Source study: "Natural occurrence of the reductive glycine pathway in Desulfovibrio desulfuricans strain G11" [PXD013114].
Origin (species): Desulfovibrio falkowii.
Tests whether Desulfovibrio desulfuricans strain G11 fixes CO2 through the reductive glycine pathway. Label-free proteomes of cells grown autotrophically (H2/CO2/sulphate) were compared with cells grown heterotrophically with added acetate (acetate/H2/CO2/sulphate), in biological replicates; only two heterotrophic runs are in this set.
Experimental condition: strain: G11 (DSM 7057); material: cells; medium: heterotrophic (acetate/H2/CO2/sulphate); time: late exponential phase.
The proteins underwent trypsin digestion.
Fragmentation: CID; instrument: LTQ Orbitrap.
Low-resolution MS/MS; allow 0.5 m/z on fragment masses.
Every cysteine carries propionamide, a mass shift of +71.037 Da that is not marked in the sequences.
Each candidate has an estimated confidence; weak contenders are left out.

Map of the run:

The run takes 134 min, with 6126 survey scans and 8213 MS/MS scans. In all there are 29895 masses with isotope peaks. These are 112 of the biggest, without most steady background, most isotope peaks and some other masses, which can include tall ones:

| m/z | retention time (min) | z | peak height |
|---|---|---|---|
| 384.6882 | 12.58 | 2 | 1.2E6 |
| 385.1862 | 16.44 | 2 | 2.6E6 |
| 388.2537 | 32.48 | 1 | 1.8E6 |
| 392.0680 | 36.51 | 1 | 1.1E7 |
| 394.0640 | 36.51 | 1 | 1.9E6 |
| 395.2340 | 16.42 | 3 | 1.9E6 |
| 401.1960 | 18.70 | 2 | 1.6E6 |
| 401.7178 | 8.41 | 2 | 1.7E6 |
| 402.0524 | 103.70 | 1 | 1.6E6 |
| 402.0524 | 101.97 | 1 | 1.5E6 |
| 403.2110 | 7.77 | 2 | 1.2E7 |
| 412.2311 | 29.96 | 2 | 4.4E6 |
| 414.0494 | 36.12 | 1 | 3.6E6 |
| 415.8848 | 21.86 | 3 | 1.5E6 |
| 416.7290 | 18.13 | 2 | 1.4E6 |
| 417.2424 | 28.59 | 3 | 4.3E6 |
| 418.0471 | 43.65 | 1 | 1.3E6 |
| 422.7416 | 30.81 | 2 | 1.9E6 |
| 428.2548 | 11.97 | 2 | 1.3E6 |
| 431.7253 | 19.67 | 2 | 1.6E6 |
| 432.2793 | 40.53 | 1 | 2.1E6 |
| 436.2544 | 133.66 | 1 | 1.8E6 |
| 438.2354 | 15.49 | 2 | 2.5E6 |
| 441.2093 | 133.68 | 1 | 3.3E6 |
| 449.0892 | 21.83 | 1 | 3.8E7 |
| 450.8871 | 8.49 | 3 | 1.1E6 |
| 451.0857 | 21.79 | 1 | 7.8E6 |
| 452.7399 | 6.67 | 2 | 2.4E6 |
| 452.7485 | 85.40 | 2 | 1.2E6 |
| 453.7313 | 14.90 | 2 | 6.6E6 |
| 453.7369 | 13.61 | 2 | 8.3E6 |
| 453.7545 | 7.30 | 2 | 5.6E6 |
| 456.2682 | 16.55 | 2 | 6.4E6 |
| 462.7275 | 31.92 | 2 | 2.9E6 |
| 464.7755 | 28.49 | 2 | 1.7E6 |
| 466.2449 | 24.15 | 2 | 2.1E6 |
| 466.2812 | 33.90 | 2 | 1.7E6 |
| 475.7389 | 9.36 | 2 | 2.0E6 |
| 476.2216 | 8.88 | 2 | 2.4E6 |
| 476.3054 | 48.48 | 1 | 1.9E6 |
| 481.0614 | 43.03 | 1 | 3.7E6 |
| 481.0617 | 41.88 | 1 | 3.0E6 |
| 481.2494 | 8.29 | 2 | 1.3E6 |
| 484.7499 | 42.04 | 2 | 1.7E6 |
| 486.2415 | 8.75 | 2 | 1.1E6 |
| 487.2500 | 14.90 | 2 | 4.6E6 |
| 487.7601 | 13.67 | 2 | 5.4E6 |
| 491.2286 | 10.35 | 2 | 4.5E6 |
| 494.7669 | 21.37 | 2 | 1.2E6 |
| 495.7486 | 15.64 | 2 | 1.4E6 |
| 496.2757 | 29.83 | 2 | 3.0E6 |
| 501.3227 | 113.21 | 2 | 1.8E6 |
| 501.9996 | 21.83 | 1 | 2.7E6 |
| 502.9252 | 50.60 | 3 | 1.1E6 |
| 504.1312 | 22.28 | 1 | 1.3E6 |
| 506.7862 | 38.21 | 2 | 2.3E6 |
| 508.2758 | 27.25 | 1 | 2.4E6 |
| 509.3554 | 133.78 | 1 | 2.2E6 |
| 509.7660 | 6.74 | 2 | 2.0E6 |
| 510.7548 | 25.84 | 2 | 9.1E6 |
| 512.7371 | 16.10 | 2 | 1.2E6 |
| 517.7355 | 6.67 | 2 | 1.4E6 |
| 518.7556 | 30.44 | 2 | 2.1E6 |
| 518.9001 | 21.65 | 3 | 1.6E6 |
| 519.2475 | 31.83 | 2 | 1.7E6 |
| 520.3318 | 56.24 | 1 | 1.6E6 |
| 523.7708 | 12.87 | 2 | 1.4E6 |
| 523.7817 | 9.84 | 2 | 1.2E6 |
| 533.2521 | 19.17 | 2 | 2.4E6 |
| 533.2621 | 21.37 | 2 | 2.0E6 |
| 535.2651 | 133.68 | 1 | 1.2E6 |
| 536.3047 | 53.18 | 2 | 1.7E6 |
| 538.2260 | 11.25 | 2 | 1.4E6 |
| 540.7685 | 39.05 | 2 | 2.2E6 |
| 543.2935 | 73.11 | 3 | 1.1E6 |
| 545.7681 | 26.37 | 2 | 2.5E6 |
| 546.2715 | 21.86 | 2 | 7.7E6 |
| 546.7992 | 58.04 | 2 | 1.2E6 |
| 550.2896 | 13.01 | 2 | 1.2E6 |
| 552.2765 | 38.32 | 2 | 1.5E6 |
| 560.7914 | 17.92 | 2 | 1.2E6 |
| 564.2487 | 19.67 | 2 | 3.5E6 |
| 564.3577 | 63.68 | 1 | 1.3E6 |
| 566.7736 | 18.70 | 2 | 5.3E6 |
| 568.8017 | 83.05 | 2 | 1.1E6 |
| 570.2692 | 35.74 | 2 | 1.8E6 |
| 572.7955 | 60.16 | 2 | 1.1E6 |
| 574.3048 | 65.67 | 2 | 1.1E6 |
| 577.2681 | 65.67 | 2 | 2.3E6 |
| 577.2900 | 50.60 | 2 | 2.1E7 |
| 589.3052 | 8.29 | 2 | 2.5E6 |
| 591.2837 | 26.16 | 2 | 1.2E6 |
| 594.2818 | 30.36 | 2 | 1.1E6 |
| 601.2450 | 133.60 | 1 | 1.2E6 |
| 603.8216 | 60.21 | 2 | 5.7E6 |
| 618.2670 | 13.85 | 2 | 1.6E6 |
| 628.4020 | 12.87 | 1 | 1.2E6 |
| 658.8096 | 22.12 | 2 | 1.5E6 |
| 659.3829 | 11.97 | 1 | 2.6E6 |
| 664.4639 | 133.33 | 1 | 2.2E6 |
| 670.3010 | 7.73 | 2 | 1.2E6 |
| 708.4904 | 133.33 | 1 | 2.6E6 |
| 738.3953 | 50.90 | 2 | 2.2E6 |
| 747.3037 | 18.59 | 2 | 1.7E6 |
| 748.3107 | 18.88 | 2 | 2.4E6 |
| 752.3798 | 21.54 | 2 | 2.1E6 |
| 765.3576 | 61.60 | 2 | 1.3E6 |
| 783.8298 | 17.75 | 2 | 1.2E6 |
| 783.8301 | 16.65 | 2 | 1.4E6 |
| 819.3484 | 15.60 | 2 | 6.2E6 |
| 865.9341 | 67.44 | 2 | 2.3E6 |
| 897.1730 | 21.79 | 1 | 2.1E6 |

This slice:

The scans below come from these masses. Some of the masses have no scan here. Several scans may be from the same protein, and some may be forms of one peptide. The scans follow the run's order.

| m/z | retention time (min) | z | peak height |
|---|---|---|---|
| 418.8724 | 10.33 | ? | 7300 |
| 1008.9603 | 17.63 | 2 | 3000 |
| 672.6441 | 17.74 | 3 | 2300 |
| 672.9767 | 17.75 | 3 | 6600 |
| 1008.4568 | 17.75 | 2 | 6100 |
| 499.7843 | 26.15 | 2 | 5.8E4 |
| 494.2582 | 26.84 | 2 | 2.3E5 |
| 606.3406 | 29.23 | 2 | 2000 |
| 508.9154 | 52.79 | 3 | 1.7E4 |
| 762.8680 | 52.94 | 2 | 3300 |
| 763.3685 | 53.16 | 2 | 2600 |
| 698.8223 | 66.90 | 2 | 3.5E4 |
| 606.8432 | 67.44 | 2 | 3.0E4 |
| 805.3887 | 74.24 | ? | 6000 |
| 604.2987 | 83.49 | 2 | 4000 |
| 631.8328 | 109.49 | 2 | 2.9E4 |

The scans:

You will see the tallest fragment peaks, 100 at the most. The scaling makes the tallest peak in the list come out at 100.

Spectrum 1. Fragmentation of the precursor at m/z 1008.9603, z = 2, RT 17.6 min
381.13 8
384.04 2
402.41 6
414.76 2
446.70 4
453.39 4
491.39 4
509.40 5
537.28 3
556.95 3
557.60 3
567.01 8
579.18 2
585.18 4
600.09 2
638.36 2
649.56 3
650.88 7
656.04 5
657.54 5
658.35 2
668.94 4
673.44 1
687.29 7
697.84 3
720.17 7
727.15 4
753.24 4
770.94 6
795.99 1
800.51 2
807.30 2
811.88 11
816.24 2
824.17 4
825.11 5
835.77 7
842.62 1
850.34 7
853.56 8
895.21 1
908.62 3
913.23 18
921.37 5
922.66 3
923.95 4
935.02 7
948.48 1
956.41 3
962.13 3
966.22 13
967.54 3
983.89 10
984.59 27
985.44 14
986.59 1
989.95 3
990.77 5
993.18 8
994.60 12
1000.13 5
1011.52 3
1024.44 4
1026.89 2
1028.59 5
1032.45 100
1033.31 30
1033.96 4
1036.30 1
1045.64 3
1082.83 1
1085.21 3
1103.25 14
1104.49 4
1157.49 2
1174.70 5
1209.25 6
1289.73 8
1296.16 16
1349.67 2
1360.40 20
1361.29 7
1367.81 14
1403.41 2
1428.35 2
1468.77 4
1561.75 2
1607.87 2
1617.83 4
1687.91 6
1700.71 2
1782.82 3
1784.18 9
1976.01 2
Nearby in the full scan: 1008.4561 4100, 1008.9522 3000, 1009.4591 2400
Explained peaks: 720.17 is y7 | 807.30 is y8 | 1032.45 is y11 | 1103.25 is y12 | 1289.73 is y14 | 1360.40 is y15 | 656.04 is b7 | 727.15 is b8 | 913.23 is b10 | 1209.25 is b14 | 1296.16 is b15 | 1782.82 is b20 | 1157.49 is y13-17 | 1700.71 is y19-18 | 381.13 is b4-18 | 824.17 is b9-18 | 895.21 is b10-18 | 966.22 is b11-18 | 1033.31 is y11 iso1 | 1361.29 is y15 iso1
Best hit: APETGAEADAAPGASASAQESK as its M+1 isotope
Est. probability: 0.99
Close rivals: none in contention
Protein: Trigger factor (tig, A0ABQ0E9B9)

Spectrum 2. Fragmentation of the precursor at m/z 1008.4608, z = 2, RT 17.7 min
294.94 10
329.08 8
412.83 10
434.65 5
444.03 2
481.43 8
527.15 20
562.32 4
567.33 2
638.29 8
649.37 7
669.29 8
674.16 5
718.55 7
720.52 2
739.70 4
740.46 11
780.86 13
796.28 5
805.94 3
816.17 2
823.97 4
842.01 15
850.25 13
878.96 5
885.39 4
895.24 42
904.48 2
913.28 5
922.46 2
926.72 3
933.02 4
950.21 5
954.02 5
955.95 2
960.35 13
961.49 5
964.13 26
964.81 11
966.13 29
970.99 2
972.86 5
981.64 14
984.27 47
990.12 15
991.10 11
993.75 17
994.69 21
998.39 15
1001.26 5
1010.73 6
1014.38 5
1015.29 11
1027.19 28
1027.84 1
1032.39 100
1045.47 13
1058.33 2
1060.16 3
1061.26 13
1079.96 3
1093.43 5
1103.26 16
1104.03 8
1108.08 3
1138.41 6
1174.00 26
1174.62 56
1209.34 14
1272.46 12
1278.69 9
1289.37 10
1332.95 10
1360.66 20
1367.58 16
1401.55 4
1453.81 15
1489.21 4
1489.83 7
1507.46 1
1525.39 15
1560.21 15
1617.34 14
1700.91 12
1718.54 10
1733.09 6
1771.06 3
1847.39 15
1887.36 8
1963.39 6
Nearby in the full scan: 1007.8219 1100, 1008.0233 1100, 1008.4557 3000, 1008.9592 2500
Explained peaks: 562.32 is y5 | 649.37 is y6 | 1032.39 is y11 | 1103.26 is y12 | 1174.62 is y13 | 1289.37 is y14 | 1360.66 is y15 | 780.86 is y17^2+ | 1617.34 is y18 | 1718.54 is y19 | 1847.39 is y20 | 972.86 is y21^2+ | 527.15 is b6 | 842.01 is b9 | 913.28 is b10 | 984.27 is b11 | 1138.41 is b13 | 1209.34 is b14 | 1367.58 is b16 | 1525.39 is b18 | 1014.38 is y11-18 | 1015.29 is y11-17 | 1272.46 is y14-17 | 638.29 is b7-18 | 823.97 is b9-18 | 895.24 is b10-18 | 966.13 is b11-18 | 1507.46 is b18-18 | 885.39 is a10
Best hit: APETGAEADAAPGASASAQESK
Est. probability: 0.99
Close rivals: none in contention
Protein: Trigger factor (tig, A0ABQ0E9B9)

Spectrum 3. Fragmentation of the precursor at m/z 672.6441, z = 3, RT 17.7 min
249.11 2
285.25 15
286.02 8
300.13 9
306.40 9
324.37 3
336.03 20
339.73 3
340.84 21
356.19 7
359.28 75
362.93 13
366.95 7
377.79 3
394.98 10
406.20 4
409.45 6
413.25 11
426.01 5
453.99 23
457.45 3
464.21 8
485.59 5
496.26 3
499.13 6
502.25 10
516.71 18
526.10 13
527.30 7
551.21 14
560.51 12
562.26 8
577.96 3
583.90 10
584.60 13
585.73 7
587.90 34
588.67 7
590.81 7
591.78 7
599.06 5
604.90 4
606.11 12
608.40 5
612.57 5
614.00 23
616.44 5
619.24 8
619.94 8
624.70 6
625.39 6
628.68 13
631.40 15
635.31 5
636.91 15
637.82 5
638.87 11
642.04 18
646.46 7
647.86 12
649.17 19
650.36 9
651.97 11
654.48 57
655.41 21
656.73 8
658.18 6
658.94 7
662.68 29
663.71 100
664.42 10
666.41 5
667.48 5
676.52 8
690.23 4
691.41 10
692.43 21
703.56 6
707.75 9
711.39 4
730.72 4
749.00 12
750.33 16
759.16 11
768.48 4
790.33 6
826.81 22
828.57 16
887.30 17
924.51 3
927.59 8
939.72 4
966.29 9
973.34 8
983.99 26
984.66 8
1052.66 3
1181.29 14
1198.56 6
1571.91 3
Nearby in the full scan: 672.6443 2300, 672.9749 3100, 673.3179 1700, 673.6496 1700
Explained peaks: 562.26 is y5 | 516.71 is y11^2+ | 587.90 is y13^2+ | 924.51 is y20^2+ | 631.40 is y6-18 | 790.33 is y8-17 | 649.17 is y6 or b15^2+
Best hit: APETGAEADAAPGASASAQESK
Est. probability: 0.90
Close rivals: none in contention
Protein: Trigger factor (tig, A0ABQ0E9B9)

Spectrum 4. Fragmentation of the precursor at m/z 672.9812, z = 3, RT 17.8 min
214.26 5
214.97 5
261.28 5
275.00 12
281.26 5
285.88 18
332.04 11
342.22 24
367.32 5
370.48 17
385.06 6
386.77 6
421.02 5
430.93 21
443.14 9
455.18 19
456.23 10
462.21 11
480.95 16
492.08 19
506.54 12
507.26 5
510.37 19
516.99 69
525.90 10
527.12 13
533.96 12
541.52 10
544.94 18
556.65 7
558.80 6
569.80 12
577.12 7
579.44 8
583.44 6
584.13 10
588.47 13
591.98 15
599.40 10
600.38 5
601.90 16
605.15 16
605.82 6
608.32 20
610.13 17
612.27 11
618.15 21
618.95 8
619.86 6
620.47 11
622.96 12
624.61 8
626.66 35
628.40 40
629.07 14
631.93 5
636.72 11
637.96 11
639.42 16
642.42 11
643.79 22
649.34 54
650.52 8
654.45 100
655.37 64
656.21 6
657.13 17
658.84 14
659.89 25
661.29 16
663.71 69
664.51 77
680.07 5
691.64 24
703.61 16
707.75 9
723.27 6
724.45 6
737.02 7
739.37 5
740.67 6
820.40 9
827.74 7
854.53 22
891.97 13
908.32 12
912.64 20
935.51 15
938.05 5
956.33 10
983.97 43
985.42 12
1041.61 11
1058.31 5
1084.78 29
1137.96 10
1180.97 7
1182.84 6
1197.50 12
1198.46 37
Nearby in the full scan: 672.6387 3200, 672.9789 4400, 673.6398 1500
Explained peaks: 649.34 is y6 | 516.99 is y11^2+ | 527.12 is b6 | 541.52 is b12^2+ | 569.80 is b13^2+ | 891.97 is b20^2+ | 935.51 is y10 or b21^2+ | 650.52 is y6 iso1
Best hit: APETGAEADAAPGASASAQESK as its M+1 isotope
Est. probability: 0.50
Close rivals: none in contention
Protein: Trigger factor (tig, A0ABQ0E9B9), if the peptide is right

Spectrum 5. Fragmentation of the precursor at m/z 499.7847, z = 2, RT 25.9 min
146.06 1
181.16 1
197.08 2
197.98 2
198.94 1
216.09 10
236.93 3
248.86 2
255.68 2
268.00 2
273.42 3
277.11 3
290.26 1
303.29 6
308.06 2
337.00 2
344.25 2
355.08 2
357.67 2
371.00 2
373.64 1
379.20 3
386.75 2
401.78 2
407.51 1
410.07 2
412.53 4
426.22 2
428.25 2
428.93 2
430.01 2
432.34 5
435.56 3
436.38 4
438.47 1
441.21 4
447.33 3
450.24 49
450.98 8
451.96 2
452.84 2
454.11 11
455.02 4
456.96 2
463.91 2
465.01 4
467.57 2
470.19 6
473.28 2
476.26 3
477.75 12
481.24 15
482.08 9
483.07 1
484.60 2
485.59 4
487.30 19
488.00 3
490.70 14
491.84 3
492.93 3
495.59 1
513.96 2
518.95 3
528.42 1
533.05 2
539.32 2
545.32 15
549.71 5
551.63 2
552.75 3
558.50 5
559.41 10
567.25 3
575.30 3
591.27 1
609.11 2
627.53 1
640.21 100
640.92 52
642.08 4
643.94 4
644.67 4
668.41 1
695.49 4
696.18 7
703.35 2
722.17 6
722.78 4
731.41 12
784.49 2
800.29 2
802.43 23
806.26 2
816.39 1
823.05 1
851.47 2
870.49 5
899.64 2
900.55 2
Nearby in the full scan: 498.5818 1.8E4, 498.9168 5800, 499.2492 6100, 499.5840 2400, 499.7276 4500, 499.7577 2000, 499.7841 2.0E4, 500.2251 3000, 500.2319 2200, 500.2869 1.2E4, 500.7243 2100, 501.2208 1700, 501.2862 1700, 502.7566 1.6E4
Explained peaks: 303.29 is y2 | 432.34 is y3 | 545.32 is y4 | 731.41 is y6 | 802.43 is y7 | 450.24 is y8^2+ | 197.08 is b2 | 355.08 is b4 | 454.11 is b5 | 567.25 is b6 | 436.38 is b5-18 | 490.70 is p-18^2+ | 455.02 is b5 iso1
Best hit: VPASVIEQR
Est. probability: 0.99
Close rivals: none in contention
Protein: Trigger factor (tig, A0ABQ0E9B9)

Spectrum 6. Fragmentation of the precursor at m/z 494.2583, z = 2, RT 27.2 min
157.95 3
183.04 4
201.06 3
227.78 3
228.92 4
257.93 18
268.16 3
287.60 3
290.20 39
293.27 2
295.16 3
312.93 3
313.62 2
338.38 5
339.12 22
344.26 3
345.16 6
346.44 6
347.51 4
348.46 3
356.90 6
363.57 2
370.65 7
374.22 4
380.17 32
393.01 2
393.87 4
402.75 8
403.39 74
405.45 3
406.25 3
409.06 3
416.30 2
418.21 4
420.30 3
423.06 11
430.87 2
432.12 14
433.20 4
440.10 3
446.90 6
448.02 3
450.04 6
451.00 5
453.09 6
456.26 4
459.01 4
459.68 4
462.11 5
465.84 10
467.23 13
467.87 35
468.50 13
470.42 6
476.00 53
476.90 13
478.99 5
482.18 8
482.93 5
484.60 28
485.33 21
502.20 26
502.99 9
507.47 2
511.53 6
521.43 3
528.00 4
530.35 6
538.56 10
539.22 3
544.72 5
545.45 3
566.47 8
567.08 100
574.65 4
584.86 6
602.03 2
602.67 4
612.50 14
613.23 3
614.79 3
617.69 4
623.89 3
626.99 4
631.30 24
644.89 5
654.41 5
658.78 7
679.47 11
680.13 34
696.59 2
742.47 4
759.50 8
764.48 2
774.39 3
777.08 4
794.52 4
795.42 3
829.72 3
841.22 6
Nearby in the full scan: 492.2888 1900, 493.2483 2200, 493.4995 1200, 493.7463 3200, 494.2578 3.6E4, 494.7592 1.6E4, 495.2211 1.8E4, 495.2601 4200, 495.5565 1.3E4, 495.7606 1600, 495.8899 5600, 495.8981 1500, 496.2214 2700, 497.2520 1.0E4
Explained peaks: 290.20 is y2 | 403.39 is y3 | 502.20 is y4 | 631.30 is y5 | 759.50 is y6 | 380.17 is y6^2+ | 339.12 is b3-18
Best hit: EVQEVLDR
Est. probability: 0.98
Close rivals: none in contention
Protein: Trigger factor (tig, A0ABQ0E9B9)

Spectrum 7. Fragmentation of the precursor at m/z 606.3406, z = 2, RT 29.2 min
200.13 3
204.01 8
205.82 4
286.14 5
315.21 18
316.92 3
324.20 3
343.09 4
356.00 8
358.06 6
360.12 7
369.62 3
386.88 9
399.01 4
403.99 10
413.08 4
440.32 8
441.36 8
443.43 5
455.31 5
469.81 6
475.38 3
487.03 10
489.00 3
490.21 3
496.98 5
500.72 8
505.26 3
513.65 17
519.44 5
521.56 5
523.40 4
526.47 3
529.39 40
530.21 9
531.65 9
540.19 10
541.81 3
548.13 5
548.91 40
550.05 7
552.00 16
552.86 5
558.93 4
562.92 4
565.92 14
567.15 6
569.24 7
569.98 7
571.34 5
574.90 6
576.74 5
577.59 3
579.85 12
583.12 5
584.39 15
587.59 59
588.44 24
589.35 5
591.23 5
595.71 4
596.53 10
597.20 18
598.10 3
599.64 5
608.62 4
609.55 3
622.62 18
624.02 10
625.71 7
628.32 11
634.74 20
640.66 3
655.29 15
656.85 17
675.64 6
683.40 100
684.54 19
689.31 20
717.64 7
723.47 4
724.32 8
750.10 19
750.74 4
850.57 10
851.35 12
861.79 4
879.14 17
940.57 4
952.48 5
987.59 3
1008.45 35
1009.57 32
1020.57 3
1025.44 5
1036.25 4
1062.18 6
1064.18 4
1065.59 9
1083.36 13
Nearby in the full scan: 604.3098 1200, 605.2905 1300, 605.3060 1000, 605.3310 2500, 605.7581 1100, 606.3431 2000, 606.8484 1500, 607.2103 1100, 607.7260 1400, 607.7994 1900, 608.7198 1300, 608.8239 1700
Explained peaks: 204.01 is y2 | 529.39 is y5 | 628.32 is y6 | 940.57 is y9 | 548.91 is y10^2+ | 343.09 is b3 | 584.39 is b5 | 683.40 is b6 | 1008.45 is b9 | 1065.59 is b10 | 723.47 is y7-18 | 724.32 is y7-17 | 597.20 is p-18^2+ | 530.21 is y5 iso1 | 684.54 is b6 iso1
Best hit: DRAQLVPVEGK
Est. probability: 0.99
Close rivals: none in contention
Protein: Trigger factor (tig, A0ABQ0E9B9)

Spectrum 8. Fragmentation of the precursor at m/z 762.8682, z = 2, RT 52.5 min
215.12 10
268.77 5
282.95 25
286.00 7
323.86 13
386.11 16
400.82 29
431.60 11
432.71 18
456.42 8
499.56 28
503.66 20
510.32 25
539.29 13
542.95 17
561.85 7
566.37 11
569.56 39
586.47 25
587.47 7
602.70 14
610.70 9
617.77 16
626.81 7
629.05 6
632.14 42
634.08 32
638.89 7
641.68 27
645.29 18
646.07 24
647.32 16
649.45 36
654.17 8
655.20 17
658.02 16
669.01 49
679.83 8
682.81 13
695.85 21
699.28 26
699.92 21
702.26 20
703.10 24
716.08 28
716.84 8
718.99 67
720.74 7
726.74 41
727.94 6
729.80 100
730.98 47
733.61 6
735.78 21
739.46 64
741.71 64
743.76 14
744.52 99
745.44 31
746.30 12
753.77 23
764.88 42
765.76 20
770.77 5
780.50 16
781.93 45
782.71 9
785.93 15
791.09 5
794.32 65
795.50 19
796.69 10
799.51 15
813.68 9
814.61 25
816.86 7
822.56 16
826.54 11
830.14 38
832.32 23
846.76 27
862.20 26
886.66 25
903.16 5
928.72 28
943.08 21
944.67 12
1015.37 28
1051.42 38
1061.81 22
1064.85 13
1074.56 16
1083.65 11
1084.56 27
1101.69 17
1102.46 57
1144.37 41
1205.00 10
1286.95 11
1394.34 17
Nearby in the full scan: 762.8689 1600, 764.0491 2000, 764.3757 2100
Explained peaks: 586.47 is y5 | 699.28 is y6 | 814.61 is y7 | 1101.69 is y10 | 286.00 is y2-17 | 1084.56 is y10-17 | 753.77 is p-18^2+ | 587.47 is y5 iso1
Best hit: MEYSAEDISPVRK
Est. probability: 0.90
Close rivals: none in contention
Protein: Trigger factor (tig, A0ABQ0E9B9)

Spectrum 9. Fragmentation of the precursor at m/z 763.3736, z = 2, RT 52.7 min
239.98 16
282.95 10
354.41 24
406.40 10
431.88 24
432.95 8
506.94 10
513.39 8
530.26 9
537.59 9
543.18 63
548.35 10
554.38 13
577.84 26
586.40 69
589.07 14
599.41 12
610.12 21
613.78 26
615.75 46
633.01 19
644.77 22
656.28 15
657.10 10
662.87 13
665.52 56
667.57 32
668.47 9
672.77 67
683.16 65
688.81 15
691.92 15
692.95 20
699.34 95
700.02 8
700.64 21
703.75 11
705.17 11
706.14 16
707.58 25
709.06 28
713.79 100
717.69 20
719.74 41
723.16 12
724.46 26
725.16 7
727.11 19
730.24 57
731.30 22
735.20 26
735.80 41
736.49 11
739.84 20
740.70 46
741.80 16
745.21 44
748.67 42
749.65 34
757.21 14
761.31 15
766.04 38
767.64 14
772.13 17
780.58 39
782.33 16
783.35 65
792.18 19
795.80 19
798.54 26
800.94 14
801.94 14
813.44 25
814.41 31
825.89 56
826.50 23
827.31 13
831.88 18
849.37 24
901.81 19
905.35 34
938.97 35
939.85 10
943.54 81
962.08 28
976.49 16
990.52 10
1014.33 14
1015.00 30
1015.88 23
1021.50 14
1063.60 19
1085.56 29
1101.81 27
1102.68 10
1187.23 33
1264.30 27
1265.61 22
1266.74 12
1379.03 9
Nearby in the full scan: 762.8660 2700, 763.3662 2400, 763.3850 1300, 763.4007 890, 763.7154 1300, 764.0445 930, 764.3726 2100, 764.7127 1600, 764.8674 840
Explained peaks: 586.40 is y5 | 699.34 is y6 | 814.41 is y7 | 943.54 is y8 | 1014.33 is y9 | 633.01 is y11^2+
Best hit: MEYSAEDISPVRK as its M+1 isotope
Est. probability: 0.99
Close rivals: none in contention
Protein: Trigger factor (tig, A0ABQ0E9B9)

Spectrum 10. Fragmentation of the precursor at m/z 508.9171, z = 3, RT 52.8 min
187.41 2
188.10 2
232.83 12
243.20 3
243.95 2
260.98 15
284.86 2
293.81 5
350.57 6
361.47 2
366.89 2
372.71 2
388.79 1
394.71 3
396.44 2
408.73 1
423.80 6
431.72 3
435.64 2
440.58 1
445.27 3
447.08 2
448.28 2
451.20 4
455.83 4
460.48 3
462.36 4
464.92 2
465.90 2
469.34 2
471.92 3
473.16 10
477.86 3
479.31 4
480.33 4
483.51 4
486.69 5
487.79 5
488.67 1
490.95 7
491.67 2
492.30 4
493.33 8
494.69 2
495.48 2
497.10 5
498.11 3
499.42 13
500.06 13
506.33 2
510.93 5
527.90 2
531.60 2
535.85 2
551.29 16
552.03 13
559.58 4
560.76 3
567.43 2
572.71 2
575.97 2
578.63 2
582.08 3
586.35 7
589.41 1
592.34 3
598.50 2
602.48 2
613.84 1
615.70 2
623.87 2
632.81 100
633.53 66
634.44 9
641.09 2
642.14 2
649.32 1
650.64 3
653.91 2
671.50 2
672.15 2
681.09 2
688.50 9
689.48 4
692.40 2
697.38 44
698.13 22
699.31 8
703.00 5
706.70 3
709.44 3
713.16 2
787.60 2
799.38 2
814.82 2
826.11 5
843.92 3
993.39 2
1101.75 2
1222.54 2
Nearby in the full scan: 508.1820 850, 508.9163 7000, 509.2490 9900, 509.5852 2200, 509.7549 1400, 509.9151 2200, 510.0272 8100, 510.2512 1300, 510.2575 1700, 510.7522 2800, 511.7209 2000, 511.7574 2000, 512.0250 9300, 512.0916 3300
Explained peaks: 586.35 is y5 | 551.29 is y10^2+ | 632.81 is y11^2+ | 697.38 is y12^2+ | 260.98 is b2 | 510.93 is b4 | 582.08 is b5 | 826.11 is b7 | 688.50 is y12-18^2+ | 232.83 is a2 | 499.42 is y4 or y9-17^2+
Best hit: MEYSAEDISPVRK
Est. probability: 0.99
Close rivals: none in contention
Protein: Trigger factor (tig, A0ABQ0E9B9)

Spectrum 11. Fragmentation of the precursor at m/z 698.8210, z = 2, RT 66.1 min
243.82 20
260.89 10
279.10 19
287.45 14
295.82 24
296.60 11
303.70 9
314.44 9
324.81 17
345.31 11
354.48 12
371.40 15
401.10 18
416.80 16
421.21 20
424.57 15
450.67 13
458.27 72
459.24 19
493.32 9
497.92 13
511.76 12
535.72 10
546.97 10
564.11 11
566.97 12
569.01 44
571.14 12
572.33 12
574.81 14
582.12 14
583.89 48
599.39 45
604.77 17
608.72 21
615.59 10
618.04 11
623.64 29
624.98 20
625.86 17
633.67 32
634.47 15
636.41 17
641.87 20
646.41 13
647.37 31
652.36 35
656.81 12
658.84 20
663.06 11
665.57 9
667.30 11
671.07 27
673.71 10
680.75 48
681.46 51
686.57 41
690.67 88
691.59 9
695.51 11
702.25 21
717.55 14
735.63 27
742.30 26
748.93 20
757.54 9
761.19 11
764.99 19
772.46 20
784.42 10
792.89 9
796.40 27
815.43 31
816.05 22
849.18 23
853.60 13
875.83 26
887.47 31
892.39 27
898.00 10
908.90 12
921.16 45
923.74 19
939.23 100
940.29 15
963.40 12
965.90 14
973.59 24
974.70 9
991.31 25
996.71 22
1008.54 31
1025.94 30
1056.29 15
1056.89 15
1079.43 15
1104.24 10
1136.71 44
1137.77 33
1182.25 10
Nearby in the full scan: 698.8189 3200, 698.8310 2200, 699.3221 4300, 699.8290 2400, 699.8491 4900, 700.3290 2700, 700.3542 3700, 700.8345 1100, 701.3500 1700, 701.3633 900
Relative to scan 8, the neutral mass is about 128.09 Da lighter. Moved by the same mass: that scan's y5 to 458.27 (y4 here), y7 to 686.57 (y6 here), y10 to 973.59 (y9 here).
Explained peaks: 371.40 is y3 | 458.27 is y4 | 686.57 is y6 | 815.43 is y7 | 973.59 is y9 | 1136.71 is y10 | 569.01 is y10^2+ | 633.67 is y11^2+ | 582.12 is b5 | 939.23 is b8 | 493.32 is b4-18 | 564.11 is b5-18 | 690.67 is p-17^2+ | 459.24 is y4 iso1 | 940.29 is b8 iso1 | 974.70 is y9 iso1 | 1137.77 is y10 iso1
Best hit: MEYSAEDISPVR
Est. probability: 0.99
Close rivals: none in contention
Protein: Trigger factor (tig, A0ABQ0E9B9)

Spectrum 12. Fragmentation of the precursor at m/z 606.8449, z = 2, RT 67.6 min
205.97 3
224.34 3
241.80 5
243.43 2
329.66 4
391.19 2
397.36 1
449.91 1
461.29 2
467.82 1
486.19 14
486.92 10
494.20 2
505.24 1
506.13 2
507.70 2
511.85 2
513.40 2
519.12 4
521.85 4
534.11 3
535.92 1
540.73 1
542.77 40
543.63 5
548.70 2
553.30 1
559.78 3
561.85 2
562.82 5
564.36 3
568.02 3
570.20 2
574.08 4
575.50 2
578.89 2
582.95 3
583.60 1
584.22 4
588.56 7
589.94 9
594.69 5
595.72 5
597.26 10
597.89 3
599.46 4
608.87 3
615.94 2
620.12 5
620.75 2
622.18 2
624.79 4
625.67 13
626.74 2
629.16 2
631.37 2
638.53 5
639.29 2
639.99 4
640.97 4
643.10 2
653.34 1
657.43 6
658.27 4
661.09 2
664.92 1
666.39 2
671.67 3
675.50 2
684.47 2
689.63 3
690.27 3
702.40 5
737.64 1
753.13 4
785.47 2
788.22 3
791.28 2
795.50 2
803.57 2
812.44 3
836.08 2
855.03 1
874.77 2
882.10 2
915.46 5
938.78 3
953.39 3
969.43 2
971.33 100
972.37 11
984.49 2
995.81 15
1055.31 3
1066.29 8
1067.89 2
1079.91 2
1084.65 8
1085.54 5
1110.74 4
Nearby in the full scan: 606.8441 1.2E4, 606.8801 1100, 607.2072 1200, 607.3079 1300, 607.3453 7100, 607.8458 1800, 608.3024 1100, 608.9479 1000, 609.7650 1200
Explained peaks: 690.27 is y6 | 971.33 is y9 | 486.19 is y9^2+ | 1084.65 is y10 | 542.77 is y10^2+ | 638.53 is b6 | 1066.29 is b10 | 953.39 is y9-18 | 972.37 is y9 iso1 | 1085.54 is y10 iso1
Best hit: KLPALDDELAK
Est. probability: 0.99
Close rivals: none in contention
Protein: Trigger factor (tig, A0ABQ0E9B9)

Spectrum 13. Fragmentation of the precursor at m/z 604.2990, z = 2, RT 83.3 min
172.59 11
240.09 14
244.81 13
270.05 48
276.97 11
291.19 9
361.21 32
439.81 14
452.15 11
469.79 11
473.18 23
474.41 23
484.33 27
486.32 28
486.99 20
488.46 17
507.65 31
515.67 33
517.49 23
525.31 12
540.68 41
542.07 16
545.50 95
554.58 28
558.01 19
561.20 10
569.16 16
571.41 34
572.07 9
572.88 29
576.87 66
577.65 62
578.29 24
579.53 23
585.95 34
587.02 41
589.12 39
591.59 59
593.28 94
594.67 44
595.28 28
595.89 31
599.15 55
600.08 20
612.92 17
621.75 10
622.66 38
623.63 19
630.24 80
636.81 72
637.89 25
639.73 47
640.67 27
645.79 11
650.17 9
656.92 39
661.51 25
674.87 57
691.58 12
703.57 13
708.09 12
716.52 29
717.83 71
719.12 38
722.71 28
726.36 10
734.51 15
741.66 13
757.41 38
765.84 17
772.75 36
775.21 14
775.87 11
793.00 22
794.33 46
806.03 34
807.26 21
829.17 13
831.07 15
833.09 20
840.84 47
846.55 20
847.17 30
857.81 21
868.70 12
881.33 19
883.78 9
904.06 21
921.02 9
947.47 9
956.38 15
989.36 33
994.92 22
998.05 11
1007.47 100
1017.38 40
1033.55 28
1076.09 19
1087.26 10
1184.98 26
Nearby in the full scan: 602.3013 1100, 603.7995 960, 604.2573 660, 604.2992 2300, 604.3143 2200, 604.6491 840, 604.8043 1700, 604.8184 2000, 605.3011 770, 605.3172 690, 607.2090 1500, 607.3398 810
Explained peaks: 361.21 is y3 | 545.50 is y5 | 1007.47 is y9 | 734.51 is b7 | 1033.55 is b10 | 270.05 is b3-18 | 595.28 is p-18^2+
Best hit: AESFDLALGER
Est. probability: 0.98
Close rivals: none in contention
Protein: Trigger factor (tig, A0ABQ0E9B9)

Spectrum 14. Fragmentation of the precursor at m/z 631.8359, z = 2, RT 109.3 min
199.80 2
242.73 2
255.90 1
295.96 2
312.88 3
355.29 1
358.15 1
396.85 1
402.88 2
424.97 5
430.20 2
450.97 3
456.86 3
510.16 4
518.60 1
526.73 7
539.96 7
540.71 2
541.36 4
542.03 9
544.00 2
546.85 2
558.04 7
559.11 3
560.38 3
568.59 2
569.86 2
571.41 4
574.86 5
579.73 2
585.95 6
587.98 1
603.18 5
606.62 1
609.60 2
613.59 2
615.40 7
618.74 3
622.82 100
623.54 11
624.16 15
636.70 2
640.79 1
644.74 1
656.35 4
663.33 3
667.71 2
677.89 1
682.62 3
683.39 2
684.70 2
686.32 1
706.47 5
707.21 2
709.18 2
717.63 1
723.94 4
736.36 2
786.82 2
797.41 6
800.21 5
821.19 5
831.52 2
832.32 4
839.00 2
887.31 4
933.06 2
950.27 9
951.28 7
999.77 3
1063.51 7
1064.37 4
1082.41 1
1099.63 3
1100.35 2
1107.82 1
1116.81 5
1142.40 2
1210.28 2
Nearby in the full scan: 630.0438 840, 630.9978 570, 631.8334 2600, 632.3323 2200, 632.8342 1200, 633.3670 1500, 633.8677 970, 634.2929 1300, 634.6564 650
Explained peaks: 430.20 is y4 | 706.47 is y6 | 950.27 is y8 | 1063.51 is y9 | 541.36 is y5-18 | 542.03 is y5-17 | 887.31 is b8-17 | 622.82 is p-18^2+ | 951.28 is y8 iso1 | 1064.37 is y9 iso1
Best hit: QALEDFEALVK
Est. probability: 0.99
Close rivals: none in contention
Protein: Trigger factor (tig, A0ABQ0E9B9)

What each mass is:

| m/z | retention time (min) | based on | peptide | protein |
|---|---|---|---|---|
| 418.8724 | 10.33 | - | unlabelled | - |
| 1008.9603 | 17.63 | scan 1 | APETGAEADAAPGASASAQESK as its M+1 isotope | tig |
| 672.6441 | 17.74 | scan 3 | APETGAEADAAPGASASAQESK | tig |
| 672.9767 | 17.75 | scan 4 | APETGAEADAAPGASASAQESK as its M+1 isotope (uncertain) | tig, if the peptide is right |
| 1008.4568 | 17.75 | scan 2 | APETGAEADAAPGASASAQESK | tig |
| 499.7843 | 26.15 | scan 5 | VPASVIEQR | tig |
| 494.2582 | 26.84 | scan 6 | EVQEVLDR | tig |
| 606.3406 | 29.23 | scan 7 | DRAQLVPVEGK | tig |
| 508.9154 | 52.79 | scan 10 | MEYSAEDISPVRK | tig |
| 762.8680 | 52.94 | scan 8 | MEYSAEDISPVRK | tig |
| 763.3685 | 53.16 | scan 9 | MEYSAEDISPVRK as its M+1 isotope | tig |
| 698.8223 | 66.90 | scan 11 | MEYSAEDISPVR | tig |
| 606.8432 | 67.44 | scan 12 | KLPALDDELAK | tig |
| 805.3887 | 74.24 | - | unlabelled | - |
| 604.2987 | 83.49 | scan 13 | AESFDLALGER | tig |
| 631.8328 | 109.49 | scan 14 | QALEDFEALVK | tig |

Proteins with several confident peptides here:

- Scans 1, 2, 3, 5, 6, 7, 8, 9, 10, 11, 12, 13 and 14: 9 peptides of Trigger factor (tig, A0ABQ0E9B9). These scans cover residues 1-13, 49-57, 137-144, 148-158, 185-206, 247-257 and 431-452 of its 452 residues. Scan 4 may belong here too.